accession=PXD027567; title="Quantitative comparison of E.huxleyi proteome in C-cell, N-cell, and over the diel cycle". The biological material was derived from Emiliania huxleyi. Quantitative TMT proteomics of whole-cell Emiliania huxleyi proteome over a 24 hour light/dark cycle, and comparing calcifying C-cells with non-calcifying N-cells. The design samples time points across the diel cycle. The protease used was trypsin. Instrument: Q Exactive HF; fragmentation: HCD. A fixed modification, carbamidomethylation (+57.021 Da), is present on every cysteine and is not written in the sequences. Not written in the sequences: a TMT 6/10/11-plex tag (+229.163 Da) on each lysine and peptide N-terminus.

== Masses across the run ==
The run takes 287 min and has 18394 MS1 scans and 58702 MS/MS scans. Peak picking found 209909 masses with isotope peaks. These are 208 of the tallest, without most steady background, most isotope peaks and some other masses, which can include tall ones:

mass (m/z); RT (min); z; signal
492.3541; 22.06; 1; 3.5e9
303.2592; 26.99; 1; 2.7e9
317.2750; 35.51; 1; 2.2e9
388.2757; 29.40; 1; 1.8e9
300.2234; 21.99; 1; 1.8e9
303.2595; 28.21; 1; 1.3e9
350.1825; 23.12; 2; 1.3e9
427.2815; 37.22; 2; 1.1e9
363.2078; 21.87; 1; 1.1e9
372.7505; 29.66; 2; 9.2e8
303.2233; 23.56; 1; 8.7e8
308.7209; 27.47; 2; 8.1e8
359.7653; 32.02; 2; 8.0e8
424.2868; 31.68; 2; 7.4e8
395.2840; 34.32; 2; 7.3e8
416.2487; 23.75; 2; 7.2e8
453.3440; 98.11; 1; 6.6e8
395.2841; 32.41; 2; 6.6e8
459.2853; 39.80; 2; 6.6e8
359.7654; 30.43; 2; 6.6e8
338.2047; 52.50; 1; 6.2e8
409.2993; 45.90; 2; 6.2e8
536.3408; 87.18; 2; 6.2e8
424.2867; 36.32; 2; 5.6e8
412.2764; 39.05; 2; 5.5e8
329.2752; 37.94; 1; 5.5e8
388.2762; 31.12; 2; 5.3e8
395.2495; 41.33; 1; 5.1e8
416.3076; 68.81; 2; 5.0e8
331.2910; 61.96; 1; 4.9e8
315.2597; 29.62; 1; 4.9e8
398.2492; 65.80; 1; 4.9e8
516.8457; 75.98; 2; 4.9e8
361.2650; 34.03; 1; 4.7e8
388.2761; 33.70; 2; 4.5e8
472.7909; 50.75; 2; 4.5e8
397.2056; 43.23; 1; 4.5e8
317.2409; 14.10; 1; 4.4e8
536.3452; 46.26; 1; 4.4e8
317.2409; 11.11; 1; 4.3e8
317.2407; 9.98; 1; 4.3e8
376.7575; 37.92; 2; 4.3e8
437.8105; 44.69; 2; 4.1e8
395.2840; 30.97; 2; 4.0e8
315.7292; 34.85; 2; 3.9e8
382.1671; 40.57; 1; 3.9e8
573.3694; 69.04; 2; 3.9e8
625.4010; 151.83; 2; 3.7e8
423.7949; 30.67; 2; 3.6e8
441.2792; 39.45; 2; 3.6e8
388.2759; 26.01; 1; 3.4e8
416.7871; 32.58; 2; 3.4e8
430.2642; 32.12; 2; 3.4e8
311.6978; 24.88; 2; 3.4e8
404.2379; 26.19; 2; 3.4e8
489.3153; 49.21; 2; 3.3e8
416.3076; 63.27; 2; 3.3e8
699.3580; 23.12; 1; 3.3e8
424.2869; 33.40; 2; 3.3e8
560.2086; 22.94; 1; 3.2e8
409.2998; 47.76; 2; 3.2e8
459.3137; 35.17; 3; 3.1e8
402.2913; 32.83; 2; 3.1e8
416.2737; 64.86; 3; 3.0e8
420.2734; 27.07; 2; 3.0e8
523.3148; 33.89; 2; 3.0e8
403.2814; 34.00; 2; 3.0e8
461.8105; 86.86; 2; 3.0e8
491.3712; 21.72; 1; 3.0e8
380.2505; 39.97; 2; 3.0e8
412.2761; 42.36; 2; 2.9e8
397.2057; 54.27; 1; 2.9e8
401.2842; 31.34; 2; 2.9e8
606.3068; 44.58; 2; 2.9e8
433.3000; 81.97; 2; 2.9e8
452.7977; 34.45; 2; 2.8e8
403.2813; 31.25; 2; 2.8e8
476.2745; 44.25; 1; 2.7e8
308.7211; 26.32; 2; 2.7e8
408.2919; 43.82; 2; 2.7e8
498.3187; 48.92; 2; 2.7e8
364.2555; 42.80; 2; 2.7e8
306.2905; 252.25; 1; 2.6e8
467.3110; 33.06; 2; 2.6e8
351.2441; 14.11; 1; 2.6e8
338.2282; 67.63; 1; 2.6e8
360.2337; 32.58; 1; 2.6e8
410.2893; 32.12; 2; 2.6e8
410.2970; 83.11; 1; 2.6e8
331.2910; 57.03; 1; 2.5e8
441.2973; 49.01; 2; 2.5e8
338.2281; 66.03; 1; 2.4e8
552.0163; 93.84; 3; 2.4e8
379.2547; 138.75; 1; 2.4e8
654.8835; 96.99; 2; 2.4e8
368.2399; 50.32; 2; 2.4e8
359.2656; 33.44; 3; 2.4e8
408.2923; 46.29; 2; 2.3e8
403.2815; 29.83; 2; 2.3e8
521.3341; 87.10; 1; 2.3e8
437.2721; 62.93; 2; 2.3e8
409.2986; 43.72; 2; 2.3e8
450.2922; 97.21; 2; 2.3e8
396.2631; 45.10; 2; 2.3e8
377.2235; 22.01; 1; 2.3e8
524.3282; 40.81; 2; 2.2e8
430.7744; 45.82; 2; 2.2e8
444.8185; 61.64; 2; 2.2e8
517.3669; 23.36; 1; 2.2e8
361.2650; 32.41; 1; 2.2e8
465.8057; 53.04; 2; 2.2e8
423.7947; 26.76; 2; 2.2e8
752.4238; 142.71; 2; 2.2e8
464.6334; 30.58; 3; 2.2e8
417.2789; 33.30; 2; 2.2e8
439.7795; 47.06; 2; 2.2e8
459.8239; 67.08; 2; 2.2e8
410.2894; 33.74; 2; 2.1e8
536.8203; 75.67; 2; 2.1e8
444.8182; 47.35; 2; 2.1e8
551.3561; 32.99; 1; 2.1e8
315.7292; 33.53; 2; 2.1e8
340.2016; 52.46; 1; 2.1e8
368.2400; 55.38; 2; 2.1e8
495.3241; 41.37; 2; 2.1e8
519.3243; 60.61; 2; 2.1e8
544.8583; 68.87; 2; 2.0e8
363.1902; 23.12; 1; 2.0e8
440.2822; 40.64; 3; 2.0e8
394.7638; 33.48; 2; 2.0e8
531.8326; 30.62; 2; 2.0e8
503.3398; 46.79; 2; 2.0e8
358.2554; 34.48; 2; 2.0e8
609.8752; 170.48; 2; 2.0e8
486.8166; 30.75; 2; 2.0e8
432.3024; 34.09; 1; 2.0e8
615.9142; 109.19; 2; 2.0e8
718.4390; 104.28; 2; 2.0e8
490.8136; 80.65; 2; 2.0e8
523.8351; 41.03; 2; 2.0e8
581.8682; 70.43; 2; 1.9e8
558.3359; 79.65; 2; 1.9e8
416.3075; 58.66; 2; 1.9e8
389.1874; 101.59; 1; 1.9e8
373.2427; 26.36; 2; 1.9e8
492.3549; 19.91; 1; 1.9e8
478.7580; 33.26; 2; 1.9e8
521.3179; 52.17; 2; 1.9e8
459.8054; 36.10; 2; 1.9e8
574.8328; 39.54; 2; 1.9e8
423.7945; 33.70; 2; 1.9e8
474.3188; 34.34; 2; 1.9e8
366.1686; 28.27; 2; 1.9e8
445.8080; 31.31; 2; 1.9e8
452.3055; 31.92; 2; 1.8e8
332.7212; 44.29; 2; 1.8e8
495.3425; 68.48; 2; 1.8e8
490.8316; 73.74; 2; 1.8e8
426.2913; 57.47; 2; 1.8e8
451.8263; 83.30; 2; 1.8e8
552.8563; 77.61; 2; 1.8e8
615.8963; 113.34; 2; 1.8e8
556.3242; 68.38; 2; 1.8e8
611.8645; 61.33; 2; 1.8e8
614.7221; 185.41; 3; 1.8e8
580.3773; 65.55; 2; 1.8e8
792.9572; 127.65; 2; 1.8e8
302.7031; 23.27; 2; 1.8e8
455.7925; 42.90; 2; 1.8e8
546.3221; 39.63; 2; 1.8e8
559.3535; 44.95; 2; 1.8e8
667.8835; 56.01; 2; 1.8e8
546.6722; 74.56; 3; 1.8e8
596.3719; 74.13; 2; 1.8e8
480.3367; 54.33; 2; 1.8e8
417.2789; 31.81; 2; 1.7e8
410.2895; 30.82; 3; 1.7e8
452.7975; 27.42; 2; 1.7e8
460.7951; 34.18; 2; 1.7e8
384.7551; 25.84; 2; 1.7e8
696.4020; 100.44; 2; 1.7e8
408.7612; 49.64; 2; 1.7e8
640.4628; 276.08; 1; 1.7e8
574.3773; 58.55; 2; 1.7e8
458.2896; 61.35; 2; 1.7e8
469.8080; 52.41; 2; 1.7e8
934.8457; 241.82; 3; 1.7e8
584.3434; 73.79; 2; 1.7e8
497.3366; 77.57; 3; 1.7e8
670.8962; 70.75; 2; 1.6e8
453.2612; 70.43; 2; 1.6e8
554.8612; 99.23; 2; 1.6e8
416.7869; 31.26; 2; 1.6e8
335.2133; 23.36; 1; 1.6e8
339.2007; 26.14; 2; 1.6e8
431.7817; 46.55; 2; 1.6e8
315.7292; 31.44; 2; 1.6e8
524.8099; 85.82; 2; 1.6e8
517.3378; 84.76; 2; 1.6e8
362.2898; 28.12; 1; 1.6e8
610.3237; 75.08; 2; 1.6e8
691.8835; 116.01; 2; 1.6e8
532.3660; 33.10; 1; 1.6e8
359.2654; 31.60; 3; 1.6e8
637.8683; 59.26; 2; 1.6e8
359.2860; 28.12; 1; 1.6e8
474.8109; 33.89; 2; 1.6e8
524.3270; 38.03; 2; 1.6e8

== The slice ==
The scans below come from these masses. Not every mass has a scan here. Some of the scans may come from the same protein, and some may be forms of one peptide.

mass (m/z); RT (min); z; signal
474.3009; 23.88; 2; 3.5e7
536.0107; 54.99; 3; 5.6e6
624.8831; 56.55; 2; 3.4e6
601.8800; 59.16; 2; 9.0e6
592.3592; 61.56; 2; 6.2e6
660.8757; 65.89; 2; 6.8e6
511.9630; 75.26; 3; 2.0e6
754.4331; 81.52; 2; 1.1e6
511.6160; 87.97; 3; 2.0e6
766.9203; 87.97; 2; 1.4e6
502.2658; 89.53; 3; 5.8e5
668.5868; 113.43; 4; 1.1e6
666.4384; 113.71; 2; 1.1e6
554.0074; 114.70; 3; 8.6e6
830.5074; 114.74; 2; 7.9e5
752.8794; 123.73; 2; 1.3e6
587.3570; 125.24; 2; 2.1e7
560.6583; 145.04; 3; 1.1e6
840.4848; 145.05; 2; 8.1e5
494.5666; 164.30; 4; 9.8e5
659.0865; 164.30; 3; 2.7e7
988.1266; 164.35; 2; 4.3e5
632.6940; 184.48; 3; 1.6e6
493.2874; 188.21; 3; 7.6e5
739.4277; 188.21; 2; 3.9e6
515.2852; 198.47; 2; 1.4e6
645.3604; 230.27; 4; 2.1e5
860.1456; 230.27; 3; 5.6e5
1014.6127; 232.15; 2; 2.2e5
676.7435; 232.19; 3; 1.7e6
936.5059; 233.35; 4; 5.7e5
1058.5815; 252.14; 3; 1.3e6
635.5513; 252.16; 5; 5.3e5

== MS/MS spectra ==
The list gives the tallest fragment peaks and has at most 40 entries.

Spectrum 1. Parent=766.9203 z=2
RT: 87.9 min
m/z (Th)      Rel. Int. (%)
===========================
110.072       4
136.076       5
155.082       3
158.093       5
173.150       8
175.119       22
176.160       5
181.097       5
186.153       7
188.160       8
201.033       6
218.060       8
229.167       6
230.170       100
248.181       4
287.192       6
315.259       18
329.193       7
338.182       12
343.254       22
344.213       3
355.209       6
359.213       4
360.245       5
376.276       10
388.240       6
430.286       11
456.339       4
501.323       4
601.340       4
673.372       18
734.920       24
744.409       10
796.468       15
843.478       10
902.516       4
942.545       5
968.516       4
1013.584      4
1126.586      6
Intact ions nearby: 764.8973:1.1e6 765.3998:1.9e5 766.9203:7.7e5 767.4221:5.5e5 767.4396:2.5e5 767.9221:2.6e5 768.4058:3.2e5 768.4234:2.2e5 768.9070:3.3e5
Rank 1: LSAGDAVVATPM(ox)R
Conf.: 98%
Source protein: Cell division cycle protein 48 (EMIHUDRAFT_461250, R1E8X3)
Matched peaks: tag ion (230.170), p-CH4SO^2 (734.920), b1 (343.254), y1 (175.119), b5 (673.372), a1 (315.259), y8-CH4SO (796.468), b2 (430.286), b7 (843.478), b6 (744.409), y3-CH4SO (355.209), y12-CH4SO (1126.586), y1-NH3 (158.093), b8 (942.545), b3 (501.323), b9 (1013.584), y10-CH4SO (968.516)

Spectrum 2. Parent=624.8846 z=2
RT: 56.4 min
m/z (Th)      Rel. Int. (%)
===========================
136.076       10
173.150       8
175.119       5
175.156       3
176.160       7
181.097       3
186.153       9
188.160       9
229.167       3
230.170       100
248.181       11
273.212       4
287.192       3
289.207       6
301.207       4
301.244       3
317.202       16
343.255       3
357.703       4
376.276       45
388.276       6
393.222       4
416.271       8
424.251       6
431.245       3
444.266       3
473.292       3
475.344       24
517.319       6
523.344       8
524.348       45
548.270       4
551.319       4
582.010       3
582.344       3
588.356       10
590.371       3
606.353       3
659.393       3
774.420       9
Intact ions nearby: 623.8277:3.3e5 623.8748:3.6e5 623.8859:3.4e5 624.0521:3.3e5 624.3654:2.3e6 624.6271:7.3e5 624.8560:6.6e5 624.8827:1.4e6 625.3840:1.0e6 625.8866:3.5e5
Rank 1: SVTAADVK
Conf.: 99%
Source protein: Cell division cycle protein 48 (EMIHUDRAFT_461250, R1E8X3)
Matched peaks: tag ion (230.170), y1 (376.276), y2 (475.344), b1 (317.202), b4 (588.356), b6 (774.420), b2 (416.271), a2 (388.276), b3 (517.319), a1 (289.207), y3 (590.371), b5 (659.393)

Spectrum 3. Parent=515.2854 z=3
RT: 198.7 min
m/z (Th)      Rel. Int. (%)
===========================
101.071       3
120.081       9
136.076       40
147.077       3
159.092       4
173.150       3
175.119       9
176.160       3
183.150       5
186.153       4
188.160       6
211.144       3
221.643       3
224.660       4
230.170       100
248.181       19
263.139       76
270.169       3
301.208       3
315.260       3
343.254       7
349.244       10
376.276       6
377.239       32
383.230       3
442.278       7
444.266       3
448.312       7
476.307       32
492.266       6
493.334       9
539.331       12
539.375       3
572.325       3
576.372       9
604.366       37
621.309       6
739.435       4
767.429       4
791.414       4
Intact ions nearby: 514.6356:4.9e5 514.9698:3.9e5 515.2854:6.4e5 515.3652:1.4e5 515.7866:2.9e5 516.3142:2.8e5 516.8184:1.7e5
Rank 1: unidentified

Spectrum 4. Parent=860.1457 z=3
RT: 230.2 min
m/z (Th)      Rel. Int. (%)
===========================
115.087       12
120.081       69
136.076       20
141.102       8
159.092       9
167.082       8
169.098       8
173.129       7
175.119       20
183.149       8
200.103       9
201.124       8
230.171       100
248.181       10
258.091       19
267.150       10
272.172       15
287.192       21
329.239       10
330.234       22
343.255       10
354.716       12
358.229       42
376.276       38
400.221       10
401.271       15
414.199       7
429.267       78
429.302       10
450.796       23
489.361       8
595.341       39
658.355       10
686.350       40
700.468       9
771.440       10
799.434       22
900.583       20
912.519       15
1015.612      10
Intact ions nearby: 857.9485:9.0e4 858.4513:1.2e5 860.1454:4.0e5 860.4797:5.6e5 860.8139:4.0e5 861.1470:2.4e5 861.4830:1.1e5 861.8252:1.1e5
Rank 1: GAAPCILFFDEIDSIAKPR
Conf.: 99%
Source protein: Cell division cycle protein 48 (EMIHUDRAFT_461250, R1E8X3)
Matched peaks: tag ion (230.171), b3 (429.267), Imm-F (120.081), b2 (358.229), b5 (686.350), y6^2 (450.796), b6 (799.434), a2 (330.234), b1 (287.192), y6 (900.583), y1 (175.119), internal PC (258.091), y2 (272.172), b7 (912.519), a3 (401.271), a6 (771.440), a5 (658.355), y7 (1015.612), internal AK (429.302), y4 (700.468), internal AP (169.098), internal AP-CO (141.102), internal SI (201.124), internal SI-CO (173.129)

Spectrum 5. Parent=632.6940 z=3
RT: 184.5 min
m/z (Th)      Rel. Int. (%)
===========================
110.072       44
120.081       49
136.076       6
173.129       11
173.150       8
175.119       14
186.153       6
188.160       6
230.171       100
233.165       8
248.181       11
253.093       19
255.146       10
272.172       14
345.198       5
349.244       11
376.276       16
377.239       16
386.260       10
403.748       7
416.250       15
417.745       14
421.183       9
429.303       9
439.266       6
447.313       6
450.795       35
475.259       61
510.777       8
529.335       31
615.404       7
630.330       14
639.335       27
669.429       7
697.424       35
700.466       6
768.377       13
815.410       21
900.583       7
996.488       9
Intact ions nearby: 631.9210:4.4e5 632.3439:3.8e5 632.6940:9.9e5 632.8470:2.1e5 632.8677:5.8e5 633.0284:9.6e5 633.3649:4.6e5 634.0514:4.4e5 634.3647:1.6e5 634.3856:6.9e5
Compared with scan 4, the neutral mass is about 682.36 Da lighter. The peaks in common include scan 4's y1, y2, y4, y6 and y6^2.
Rank 1: FFDEIDSIAKPR
Conf.: 99%
Source protein: Cell division cycle protein 48 (EMIHUDRAFT_461250, R1E8X3)
Matched peaks: tag ion (230.171), Imm-F (120.081), y6^2 (450.795), b3 (639.335), b1 (377.239), y2 (272.172), y1 (175.119), b4 (768.377), a1 (349.244), y2-NH3 (255.146), b6 (996.488), y6 (900.583), y4 (700.466)

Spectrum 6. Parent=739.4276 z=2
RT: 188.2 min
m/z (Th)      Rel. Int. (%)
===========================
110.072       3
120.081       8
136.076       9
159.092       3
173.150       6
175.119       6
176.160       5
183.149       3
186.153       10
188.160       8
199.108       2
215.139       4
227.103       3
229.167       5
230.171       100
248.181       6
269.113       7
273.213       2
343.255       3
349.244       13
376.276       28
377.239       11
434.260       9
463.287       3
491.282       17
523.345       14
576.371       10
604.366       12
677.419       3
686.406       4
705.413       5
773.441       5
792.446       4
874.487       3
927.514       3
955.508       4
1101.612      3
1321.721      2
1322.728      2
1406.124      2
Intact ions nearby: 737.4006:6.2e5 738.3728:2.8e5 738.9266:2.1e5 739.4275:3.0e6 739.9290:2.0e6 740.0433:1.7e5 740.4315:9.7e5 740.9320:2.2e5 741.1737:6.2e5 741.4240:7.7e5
Rank 1: FGGLTSYFK
Conf.: 99%
Source protein: Cell division cycle protein 48 (EMIHUDRAFT_461250, R1E8X3)
Matched peaks: tag ion (230.171), y1 (376.276), b3 (491.282), y2 (523.345), a1 (349.244), b4 (604.366), b1 (377.239), a4 (576.371), Imm-Y (136.076), b2 (434.260), Imm-F (120.081), y4 (773.441), b5 (705.413), b6 (792.446), y3 (686.406), b7 (955.508), internal LT (215.139), y5 (874.487), a7 (927.514), y8 (1101.612), a3 (463.287), a5 (677.419)

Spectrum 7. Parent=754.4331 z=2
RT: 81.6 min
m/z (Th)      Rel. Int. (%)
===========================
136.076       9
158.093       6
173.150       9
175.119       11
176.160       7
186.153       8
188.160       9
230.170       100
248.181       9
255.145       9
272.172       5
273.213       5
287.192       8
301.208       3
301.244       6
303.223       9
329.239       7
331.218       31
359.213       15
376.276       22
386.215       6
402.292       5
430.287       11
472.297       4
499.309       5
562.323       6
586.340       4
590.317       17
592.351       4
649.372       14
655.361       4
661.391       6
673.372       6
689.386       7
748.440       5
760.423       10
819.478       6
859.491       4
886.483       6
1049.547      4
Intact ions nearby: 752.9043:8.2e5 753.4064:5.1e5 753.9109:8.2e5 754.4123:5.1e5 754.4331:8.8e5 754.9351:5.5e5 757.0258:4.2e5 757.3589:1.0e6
Rank 1: TVCVAVGSEK
Conf.: 99%
Source protein: Cell division cycle protein 48 (EMIHUDRAFT_461250, R1E8X3)
Matched peaks: tag ion (230.170), b1 (331.218), y1 (376.276), b3 (590.317), y4 (649.372), b2 (430.287), b5 (760.423), a1 (303.223), b4 (689.386), y6 (819.478), a3 (562.323), a4 (661.391), a2 (402.292), y5 (748.440), b6 (859.491), y3 (592.351)

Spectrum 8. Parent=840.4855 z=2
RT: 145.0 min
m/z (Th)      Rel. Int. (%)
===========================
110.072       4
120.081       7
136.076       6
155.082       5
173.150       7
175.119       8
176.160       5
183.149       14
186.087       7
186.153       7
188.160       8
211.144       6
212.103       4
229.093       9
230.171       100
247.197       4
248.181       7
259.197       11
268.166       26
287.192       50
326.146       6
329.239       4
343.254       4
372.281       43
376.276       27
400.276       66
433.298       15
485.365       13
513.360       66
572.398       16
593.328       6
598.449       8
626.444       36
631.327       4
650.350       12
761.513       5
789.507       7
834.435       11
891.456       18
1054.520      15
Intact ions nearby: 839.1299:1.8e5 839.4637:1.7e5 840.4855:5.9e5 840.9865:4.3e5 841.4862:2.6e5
Rank 1: GILLYGPSGCGK
Conf.: 99%
Source protein: Cell division cycle protein 48 (EMIHUDRAFT_461250, R1E8X3)
Matched peaks: tag ion (230.171), b3 (513.360), b2 (400.276), b1 (287.192), a2 (372.281), b4 (626.444), y1 (376.276), y7 (891.456), y8 (1054.520), y2 (433.298), a3 (485.365), y4 (650.350), a1 (259.197), y6 (834.435), a4 (598.449), b5 (789.507), y3 (593.328), Imm-Y (136.076), internal GP (155.082), a5 (761.513)

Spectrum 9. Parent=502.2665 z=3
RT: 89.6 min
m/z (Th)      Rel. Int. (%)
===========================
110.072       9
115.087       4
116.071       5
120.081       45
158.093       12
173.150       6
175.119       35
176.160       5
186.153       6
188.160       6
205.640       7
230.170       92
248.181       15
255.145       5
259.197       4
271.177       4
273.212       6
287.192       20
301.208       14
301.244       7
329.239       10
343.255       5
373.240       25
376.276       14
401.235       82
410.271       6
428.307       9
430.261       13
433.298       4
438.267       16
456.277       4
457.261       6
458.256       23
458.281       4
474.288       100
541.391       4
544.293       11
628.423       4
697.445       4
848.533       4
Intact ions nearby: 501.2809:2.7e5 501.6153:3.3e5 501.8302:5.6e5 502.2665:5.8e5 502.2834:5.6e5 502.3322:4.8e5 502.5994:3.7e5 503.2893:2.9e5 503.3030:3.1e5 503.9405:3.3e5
Rank 1: AHFEEAMLTAR
Conf.: 90%
Source protein: Cell division cycle protein 48 (EMIHUDRAFT_461250, R1E8X3)
Matched peaks: tag ion (230.170), Imm-F (120.081), y1 (175.119), b2 (438.267), b1 (301.208), y1-NH3 (158.093), Imm-H (110.072), a1 (273.212), a2 (410.271)

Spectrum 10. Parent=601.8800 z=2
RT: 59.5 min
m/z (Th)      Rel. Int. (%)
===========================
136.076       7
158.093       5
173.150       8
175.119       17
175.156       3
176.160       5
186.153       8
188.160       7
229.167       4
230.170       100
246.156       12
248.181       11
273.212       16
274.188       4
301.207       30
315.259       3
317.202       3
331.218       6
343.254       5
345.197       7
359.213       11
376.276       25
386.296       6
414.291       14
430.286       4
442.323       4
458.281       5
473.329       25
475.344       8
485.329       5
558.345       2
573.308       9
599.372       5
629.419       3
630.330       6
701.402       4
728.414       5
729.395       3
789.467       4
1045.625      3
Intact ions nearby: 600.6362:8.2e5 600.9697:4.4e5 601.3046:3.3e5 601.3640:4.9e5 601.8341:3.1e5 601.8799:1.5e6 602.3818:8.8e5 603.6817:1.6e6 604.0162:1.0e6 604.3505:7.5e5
Rank 1: AIANEVK
Conf.: 85%
Source protein: Cell division cycle protein 48 (EMIHUDRAFT_461250, R1E8X3)
Matched peaks: tag ion (230.170), b1 (301.207), y1 (376.276), a1 (273.212), b2 (414.291), y2 (475.344), a2 (386.296), b5 (728.414), b3 (485.329), b4 (599.372), y4-NH3 (701.402), y5 (789.467)

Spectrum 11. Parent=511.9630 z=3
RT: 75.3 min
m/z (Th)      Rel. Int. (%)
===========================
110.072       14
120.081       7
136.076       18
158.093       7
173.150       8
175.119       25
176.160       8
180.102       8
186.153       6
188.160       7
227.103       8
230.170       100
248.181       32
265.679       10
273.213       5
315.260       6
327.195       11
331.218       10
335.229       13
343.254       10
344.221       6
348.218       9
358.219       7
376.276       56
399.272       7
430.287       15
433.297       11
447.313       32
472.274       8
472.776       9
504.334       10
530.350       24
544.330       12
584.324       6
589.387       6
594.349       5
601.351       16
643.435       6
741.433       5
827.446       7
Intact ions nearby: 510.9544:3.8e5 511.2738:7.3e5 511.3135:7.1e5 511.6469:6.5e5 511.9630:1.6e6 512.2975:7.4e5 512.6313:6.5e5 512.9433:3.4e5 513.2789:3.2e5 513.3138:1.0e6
Rank 1: TVNGPEIM(ox)AK
Conf.: 99%
Source protein: Cell division cycle protein 48 (EMIHUDRAFT_461250, R1E8X3)
Matched peaks: tag ion (230.170), y1 (376.276), y2 (447.313), y3-CH4SO (530.350), b4 (601.351), b2 (430.287), b3 (544.330), b1 (331.218), b6 (827.446), b4-NH3 (584.324), y4-CH4SO (643.435), y3 (594.349)

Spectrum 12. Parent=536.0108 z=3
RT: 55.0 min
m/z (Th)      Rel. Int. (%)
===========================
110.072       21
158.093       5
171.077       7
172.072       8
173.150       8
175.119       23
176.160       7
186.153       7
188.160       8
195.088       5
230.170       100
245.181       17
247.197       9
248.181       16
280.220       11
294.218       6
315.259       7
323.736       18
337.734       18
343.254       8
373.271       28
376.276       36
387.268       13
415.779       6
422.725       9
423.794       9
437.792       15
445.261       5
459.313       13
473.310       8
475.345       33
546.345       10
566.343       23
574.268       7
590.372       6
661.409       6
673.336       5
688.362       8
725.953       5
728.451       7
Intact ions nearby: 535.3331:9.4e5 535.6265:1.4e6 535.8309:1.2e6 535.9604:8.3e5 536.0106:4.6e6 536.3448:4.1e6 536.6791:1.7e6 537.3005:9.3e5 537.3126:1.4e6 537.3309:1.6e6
Compared with scan 2, this peptide measures about 357.26 Da heavier. Recurring here: that scan's y1, y2 and y3.
Rank 1: KSVTAADVK
Conf.: 99%
Source protein: Cell division cycle protein 48 (EMIHUDRAFT_461250, R1E8X3)
Matched peaks: tag ion (230.170), y1 (376.276), y2 (475.345), b7^2 (566.343), b2^2 (337.734), b4^2 (437.792), b3^2 (387.268), b5^2 (473.310), y3 (590.372), b1^2 (294.218), y4 (661.409)

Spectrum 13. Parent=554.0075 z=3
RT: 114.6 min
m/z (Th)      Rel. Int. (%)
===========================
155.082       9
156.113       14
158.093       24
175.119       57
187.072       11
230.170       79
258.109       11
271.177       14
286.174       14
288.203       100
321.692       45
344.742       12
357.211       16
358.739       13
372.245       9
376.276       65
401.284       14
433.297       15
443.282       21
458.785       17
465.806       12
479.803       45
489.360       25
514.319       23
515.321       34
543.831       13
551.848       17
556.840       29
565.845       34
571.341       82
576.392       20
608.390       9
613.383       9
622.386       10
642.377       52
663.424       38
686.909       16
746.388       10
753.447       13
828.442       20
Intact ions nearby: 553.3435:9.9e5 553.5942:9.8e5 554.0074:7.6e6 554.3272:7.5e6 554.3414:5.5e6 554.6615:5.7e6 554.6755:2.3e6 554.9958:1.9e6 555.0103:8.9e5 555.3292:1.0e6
Rank 1: EKIEATIELR
Conf.: 99%
Source protein: ATP synthase epsilon chain, chloroplastic (atpE, Q4G3C9)
Matched peaks: y2 (288.203), tag ion (230.170), y1 (175.119), b4^2 (479.803), b6^2 (565.845), b5^2 (515.321), b6-H2O^2 (556.840), y1-NH3 (158.093), b8^2 (686.909), internal ATI (286.174), y2-NH3 (271.177), b2^2 (358.739), b7^2 (622.386), b7-H2O^2 (613.383)
Apparently also in the isolation window: AAAAGAADAVSSIK [z=3] - b2 (372.245), y1 (376.276), b3 (443.282), y2 (489.360), b4 (514.319), b5 (571.341), y3 (576.392), b6 (642.377), y4 (663.424), b8 (828.442)

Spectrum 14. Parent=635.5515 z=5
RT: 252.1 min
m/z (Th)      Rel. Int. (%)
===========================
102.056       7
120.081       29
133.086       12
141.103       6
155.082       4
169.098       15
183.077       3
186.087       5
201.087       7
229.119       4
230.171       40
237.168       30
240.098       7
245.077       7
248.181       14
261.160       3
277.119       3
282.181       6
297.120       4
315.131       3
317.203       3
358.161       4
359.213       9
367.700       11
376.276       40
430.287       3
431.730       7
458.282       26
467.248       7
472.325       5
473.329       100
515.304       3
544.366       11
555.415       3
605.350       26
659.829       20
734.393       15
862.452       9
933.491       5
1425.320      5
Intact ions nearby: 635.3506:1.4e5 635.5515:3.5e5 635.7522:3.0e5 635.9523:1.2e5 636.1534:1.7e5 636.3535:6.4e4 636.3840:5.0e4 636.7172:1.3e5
Rank 1: EVFEQAEANAPAIIFIDELDALAPK picked at isotope +1
Conf.: 90%
Source protein: Cell division cycle protein 48 (EMIHUDRAFT_461250, R1E8X3)
Matched peaks: y2 (473.329), y1 (376.276), tag ion (230.171), y2^2 (237.168), Imm-F (120.081), b2 (458.282), b3 (605.350), b4 (734.393), internal AP (169.098), y3 (544.366), b1 (359.213), b5 (862.452), internal AE (201.087), internal DE (245.077), Imm-E (102.056), internal PAI (282.181), internal AP-CO (141.103), b6 (933.491), internal AN (186.087), internal ID (229.119), internal IDE (358.161), internal EAN-H2O (297.120), internal AE-H2O (183.077), internal FE (277.119), a2 (430.287), internal EAN (315.131), internal IF (261.160)

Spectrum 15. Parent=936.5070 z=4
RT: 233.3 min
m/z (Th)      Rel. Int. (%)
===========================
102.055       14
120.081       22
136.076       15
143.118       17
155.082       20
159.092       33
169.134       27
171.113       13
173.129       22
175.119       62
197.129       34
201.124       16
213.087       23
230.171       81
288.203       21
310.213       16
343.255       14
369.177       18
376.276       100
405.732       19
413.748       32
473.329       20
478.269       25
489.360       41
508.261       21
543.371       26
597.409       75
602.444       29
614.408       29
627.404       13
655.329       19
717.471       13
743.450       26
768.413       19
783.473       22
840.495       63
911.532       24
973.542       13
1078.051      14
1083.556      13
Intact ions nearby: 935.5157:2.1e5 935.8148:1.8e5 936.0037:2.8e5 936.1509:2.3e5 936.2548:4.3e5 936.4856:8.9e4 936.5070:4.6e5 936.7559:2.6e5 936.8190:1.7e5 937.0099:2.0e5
Rank 1: LTVAETEAADPSSLM(ox)LSADALESLGLAGGEPVLLR picked at isotope +1
Conf.: 85%
Source protein: Cell division cycle protein 48 (EMIHUDRAFT_461250, R1E8X3)
Matched peaks: tag ion (230.171), y5 (597.409), y8 (840.495), y1 (175.119), b4 (614.408), b5 (743.450), b3 (543.371), y9 (911.532), y7 (783.473), y2 (288.203), internal PVL (310.213), Imm-E (102.055), b1 (343.255), b7 (973.542)

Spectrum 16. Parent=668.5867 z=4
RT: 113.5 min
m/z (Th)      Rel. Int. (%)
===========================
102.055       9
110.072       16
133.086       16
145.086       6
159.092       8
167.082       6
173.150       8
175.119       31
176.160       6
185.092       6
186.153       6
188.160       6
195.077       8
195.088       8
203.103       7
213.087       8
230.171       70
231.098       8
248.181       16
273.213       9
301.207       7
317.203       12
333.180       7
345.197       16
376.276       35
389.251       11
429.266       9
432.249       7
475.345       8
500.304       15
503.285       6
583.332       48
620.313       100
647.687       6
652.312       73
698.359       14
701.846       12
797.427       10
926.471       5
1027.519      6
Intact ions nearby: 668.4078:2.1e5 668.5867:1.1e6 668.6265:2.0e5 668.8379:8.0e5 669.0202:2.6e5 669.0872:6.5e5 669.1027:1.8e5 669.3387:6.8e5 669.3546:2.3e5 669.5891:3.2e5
Rank 1: DM(ox)GRPVTEGDVIETEVDGHTLR
Conf.: 90%
Source protein: Cell division cycle protein 48 (EMIHUDRAFT_461250, R1E8X3)
Matched peaks: b10^2 (652.312), tag ion (230.171), y5 (583.332), y1 (175.119), b1 (345.197), Imm-H (110.072), y6 (698.359), a1 (317.203), b11^2 (701.846), y3 (389.251), y7 (797.427), Imm-E (102.055), y9 (1027.519), y8 (926.471)

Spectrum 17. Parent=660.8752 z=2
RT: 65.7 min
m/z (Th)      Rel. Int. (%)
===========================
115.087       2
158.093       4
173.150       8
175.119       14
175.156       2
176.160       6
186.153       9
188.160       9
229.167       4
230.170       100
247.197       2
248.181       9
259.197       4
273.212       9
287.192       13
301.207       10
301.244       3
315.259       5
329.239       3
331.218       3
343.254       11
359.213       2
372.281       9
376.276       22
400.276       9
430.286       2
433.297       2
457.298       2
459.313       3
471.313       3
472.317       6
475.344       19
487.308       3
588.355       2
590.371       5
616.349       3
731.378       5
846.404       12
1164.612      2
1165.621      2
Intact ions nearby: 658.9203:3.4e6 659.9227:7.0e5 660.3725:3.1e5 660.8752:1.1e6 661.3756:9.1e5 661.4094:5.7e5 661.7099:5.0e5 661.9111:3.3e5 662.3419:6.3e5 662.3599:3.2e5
Rank 1: GLSEDDVK
Conf.: 99%
Source protein: Cell division cycle protein 48 (EMIHUDRAFT_461250, R1E8X3)
Matched peaks: tag ion (230.170), y1 (376.276), y2 (475.344), b1 (287.192), b6 (846.404), b2 (400.276), a2 (372.281), b5 (731.378), y3 (590.371), a1 (259.197), b4 (616.349), b3 (487.308), a3 (459.313), a4 (588.355)

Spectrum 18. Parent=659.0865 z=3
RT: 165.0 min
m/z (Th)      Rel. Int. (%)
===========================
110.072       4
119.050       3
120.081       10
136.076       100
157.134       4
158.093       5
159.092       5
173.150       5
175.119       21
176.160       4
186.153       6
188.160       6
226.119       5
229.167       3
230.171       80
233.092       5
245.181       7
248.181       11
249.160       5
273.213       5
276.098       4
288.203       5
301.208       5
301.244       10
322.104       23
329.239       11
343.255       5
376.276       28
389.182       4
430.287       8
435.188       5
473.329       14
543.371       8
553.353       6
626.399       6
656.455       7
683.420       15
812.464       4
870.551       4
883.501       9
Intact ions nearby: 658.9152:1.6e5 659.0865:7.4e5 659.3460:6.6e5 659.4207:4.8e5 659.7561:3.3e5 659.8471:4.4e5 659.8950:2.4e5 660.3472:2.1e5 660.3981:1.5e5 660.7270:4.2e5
Rank 1: VTLLVDEAATKK
Conf.: 99%
Source protein: ATP synthase epsilon chain, chloroplastic (atpE, Q4G3C9)
Matched peaks: tag ion (230.171), y1 (376.276), b1 (329.239), a1 (301.244), b3 (543.371), b2 (430.287), b4 (656.455), y6^2 (553.353), b6 (870.551)

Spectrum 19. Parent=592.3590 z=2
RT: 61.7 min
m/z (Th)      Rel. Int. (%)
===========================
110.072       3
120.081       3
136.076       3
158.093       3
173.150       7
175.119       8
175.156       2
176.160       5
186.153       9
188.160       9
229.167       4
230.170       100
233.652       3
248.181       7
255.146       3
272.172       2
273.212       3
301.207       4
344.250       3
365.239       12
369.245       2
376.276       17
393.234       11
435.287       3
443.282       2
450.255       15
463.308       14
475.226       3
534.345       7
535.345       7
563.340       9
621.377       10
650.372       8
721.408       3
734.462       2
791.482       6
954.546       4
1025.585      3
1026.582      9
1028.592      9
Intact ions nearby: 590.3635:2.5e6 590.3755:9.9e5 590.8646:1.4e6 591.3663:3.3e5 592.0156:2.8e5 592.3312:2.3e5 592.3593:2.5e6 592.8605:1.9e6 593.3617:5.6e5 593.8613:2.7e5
Rank 1: YGLSASK
Conf.: 99%
Source protein: Cell division cycle protein 48 (EMIHUDRAFT_461250, R1E8X3)
Matched peaks: tag ion (230.170), y1 (376.276), b2 (450.255), y2 (463.308), a1 (365.239), b1 (393.234), y4 (621.377), b3 (563.340), b4 (650.372), a3 (535.345), y3 (534.345), y6 (791.482), b5 (721.408), Imm-Y (136.076), y5 (734.462)

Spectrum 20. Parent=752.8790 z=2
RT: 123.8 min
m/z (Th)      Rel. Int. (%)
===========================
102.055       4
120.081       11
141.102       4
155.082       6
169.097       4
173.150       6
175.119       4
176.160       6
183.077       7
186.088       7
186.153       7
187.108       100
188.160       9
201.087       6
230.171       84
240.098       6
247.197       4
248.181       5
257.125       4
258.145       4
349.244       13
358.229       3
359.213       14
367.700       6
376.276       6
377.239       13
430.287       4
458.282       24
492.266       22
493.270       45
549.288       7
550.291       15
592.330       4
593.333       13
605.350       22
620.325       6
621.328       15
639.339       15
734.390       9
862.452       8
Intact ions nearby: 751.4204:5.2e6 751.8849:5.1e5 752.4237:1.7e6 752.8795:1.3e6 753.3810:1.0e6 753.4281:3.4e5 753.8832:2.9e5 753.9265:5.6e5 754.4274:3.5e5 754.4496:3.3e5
Rank 1: EVFEQAEANAPA
Conf.: 99%
Source protein: Cell division cycle protein 48 (EMIHUDRAFT_461250, R1E8X3)
Matched peaks: y2 (187.108), tag ion (230.171), b2 (458.282), b3 (605.350), b1 (359.213), Imm-F (120.081), b4 (734.390), b5 (862.452), y3 (258.145), y2-H2O (169.097), internal ANA (257.125), a2 (430.287), Imm-E (102.055)

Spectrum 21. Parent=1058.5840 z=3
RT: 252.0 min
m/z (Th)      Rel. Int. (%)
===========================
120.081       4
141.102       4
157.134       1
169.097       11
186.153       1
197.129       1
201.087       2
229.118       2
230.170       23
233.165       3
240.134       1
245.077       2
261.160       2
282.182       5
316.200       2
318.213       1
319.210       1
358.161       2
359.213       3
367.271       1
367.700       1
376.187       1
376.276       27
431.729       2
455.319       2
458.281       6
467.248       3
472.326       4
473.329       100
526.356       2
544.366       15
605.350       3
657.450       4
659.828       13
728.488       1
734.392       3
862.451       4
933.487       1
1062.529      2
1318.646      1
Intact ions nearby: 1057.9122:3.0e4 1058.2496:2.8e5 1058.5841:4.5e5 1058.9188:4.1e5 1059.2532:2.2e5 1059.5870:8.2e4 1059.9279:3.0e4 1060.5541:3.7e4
Rank 1: EVFEQAEANAPAIIFIDELDALAPK picked at isotope +1
Conf.: 99%
Source protein: Cell division cycle protein 48 (EMIHUDRAFT_461250, R1E8X3)
Matched peaks: y2 (473.329), y1 (376.276), tag ion (230.170), y3 (544.366), internal AP (169.097), b2 (458.281), internal PAI (282.182), internal AP-CO (141.102), b5 (862.451), Imm-F (120.081), y4 (657.450), b1 (359.213), b3 (605.350), internal IF-CO (233.165), b4 (734.392), internal DE (245.077), y3-H2O (526.356), internal IF (261.160), b7 (1062.529), internal IDE (358.161), internal ID (229.118), internal AE (201.087), y2-H2O (455.319), b6 (933.487), b10 (1318.646), y5 (728.488), internal APA (240.134), internal VFE (376.187)

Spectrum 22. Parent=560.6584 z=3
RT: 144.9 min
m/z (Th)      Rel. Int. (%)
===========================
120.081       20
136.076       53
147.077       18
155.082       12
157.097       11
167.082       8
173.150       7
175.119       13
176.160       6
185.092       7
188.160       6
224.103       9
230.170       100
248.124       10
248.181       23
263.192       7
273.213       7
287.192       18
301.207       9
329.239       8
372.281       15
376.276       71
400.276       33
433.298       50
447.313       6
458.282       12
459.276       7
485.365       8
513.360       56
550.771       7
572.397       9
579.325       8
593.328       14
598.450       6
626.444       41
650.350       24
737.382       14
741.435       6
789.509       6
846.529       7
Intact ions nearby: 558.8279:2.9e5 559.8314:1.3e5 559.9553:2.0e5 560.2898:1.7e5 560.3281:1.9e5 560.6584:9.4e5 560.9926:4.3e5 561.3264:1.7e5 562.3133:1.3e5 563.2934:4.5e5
The same neutral mass as scan 8, at another charge and at about the same time. Shared peaks include scan 8's b2, b3, b4, b5, y1, y2, y3 and y4.
Rank 1: GILLYGPSGCGK
Conf.: 99%
Source protein: Cell division cycle protein 48 (EMIHUDRAFT_461250, R1E8X3)
Matched peaks: tag ion (230.170), y1 (376.276), b3 (513.360), Imm-Y (136.076), y2 (433.298), b4 (626.444), b2 (400.276), y4 (650.350), b1 (287.192), a2 (372.281), y5 (737.382), y3 (593.328), internal GP (155.082), internal PS-CO (157.097), internal PS-H2O (167.082), a3 (485.365), internal PS (185.092), b6 (846.529), a4 (598.450), b5 (789.509)

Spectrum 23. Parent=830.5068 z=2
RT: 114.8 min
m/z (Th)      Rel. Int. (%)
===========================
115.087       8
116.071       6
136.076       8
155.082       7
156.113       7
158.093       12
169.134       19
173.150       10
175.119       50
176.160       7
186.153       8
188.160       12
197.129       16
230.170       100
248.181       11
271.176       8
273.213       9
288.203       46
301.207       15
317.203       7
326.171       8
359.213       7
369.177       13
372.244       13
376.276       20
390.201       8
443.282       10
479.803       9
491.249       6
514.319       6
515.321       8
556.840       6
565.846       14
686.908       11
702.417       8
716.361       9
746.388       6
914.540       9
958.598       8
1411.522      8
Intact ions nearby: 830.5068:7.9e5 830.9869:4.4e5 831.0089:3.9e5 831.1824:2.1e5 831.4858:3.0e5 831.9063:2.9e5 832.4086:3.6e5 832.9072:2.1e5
Same neutral mass as scan 13, at another charge and at about the same time. Shared peaks include that scan's b5^2, b6^2, b8^2, y1 and y2.
Rank 1: EKIEATIELR
Conf.: 99%
Source protein: ATP synthase epsilon chain, chloroplastic (atpE, Q4G3C9)
Matched peaks: tag ion (230.170), y1 (175.119), y2 (288.203), b6^2 (565.846), y1-NH3 (158.093), b8^2 (686.908), b4 (958.598), y6 (702.417), b5^2 (515.321), y2-NH3 (271.176), b1 (359.213), b6-H2O^2 (556.840)

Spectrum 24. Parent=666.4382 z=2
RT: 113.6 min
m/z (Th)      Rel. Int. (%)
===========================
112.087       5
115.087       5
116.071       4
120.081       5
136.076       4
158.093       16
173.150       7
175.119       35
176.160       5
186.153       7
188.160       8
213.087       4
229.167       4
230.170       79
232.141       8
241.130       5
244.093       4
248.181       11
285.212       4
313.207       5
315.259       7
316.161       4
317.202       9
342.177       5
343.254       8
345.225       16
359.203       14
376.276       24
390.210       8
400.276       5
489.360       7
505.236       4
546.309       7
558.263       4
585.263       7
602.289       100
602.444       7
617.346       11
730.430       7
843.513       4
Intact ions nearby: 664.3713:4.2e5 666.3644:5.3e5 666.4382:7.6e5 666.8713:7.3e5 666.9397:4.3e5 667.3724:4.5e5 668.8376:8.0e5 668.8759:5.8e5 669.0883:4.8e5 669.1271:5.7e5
Rank 1: STQAILLK
Conf.: 99%
Source protein: Putative ammonium transporter (AMT13, R1G022)
Matched peaks: tag ion (230.170), y1 (376.276), b4 (617.346), b1 (317.202), y2 (489.360), b3 (546.309), b5 (730.430), y3 (602.444), b6 (843.513)

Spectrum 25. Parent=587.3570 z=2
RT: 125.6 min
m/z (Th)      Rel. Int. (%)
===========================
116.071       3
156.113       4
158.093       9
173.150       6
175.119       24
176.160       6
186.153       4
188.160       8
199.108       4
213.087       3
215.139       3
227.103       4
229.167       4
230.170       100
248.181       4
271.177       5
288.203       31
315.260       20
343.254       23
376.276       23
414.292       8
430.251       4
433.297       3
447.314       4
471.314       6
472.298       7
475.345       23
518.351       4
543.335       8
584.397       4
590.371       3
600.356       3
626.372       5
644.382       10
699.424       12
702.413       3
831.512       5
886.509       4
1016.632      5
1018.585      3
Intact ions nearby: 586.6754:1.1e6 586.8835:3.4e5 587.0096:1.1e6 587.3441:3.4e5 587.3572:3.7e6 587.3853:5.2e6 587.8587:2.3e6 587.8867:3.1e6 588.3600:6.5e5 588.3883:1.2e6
Relative to scan 23, this peptide measures about 486.30 Da lighter. The peaks in common include scan 23's y1, y2 and y6. Shifted by that mass: scan 23's b4 to 472.298 (b2 here).
Rank 1: IEATIELR
Conf.: 99%
Source protein: ATP synthase epsilon chain, chloroplastic (atpE, Q4G3C9)
Matched peaks: tag ion (230.170), y2 (288.203), y1 (175.119), b1 (343.254), a1 (315.260), b4 (644.382), y1-NH3 (158.093), b3 (543.335), b2 (472.298), y2-NH3 (271.177), b4-H2O (626.372), b6 (886.509), y6 (702.413)

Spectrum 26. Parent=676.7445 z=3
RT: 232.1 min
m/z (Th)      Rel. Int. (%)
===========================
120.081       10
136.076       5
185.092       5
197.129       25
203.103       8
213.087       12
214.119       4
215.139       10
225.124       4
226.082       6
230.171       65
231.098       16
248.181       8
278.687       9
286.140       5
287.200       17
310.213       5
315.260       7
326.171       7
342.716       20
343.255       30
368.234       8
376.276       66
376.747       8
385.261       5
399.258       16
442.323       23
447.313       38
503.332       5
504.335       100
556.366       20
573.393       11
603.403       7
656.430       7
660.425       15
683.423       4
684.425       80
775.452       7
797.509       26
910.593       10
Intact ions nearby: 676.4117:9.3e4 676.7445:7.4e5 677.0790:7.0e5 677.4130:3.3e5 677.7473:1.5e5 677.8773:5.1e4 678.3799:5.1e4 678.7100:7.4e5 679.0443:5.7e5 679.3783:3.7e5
Rank 1: IVNQILTEIDGVGAK
Conf.: 99%
Source protein: Cell division cycle protein 48 (EMIHUDRAFT_461250, R1E8X3)
Matched peaks: y3 (504.335), b4 (684.425), y1 (376.276), tag ion (230.171), y2 (447.313), b1 (343.255), b5 (797.509), internal LT-H2O (197.129), b2 (442.323), b3 (556.366), internal TE (231.098), y5 (660.425), internal TE-H2O (213.087), b6 (910.593), internal LT (215.139), internal TE-CO (203.103), y4 (603.403), a1 (315.260), a4 (656.430), y6 (775.452), internal IDG (286.140), internal VN (214.119)

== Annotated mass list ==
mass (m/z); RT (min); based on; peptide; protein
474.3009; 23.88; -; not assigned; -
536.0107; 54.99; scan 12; KSVTAADVK; Cell division cycle protein 48 (R1E8X3)
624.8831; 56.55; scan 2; SVTAADVK; Cell division cycle protein 48 (R1E8X3)
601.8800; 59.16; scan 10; AIANEVK; Cell division cycle protein 48 (R1E8X3)
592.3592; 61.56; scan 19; YGLSASK; Cell division cycle protein 48 (R1E8X3)
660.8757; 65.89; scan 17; GLSEDDVK; Cell division cycle protein 48 (R1E8X3)
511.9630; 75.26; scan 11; TVNGPEIM(ox)AK; Cell division cycle protein 48 (R1E8X3)
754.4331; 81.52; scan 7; TVCVAVGSEK; Cell division cycle protein 48 (R1E8X3)
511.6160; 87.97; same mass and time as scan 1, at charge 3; LSAGDAVVATPM(ox)R; Cell division cycle protein 48 (R1E8X3)
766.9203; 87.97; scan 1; LSAGDAVVATPM(ox)R; Cell division cycle protein 48 (R1E8X3)
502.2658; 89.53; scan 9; AHFEEAMLTAR; Cell division cycle protein 48 (R1E8X3)
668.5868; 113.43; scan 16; DM(ox)GRPVTEGDVIETEVDGHTLR; Cell division cycle protein 48 (R1E8X3)
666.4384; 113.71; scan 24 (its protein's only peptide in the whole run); STQAILLK; AMT13 (rests on one peptide)
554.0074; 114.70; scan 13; EKIEATIELR; atpE
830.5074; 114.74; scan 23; EKIEATIELR; atpE
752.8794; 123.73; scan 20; EVFEQAEANAPA; Cell division cycle protein 48 (R1E8X3)
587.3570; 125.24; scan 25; IEATIELR; atpE
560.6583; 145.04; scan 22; GILLYGPSGCGK; Cell division cycle protein 48 (R1E8X3)
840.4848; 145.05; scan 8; GILLYGPSGCGK; Cell division cycle protein 48 (R1E8X3)
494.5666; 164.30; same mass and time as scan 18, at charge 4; VTLLVDEAATKK; atpE
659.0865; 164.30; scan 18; VTLLVDEAATKK; atpE
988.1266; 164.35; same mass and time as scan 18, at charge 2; VTLLVDEAATKK; atpE
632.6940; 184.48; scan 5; FFDEIDSIAKPR; Cell division cycle protein 48 (R1E8X3)
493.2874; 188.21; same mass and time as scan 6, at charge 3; FGGLTSYFK; Cell division cycle protein 48 (R1E8X3)
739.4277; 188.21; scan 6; FGGLTSYFK; Cell division cycle protein 48 (R1E8X3)
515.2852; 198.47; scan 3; not assigned; -
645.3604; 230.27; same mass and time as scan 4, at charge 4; GAAPCILFFDEIDSIAKPR; Cell division cycle protein 48 (R1E8X3)
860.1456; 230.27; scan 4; GAAPCILFFDEIDSIAKPR; Cell division cycle protein 48 (R1E8X3)
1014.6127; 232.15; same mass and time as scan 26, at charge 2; IVNQILTEIDGVGAK; Cell division cycle protein 48 (R1E8X3)
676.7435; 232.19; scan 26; IVNQILTEIDGVGAK; Cell division cycle protein 48 (R1E8X3)
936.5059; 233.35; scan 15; LTVAETEAADPSSLM(ox)LSADALESLGLAGGEPVLLR picked at isotope +1; Cell division cycle protein 48 (R1E8X3)
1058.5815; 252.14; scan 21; EVFEQAEANAPAIIFIDELDALAPK picked at isotope +1; Cell division cycle protein 48 (R1E8X3)
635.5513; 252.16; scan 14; EVFEQAEANAPAIIFIDELDALAPK picked at isotope +1; Cell division cycle protein 48 (R1E8X3)

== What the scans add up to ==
- Scans 1, 2, 4, 5, 6, 7, 8, 9, 10, 11, 12, 14, 15, 16, 17, 19, 20, 21, 22 and 26: 18 peptides of Cell division cycle protein 48 (EMIHUDRAFT_461250, R1E8X3). These scans cover residues 76-110, 117-134, 145-157, 185-215, 374-383, 394-418, 494-512, 518-524, 549-567, 581-595 and 620-639 of its 652 residues.
- Scans 13, 18, 23 and 25: 3 peptides of ATP synthase epsilon chain, chloroplastic (atpE, Q4G3C9). These scans cover residues 99-120 of its 130 residues.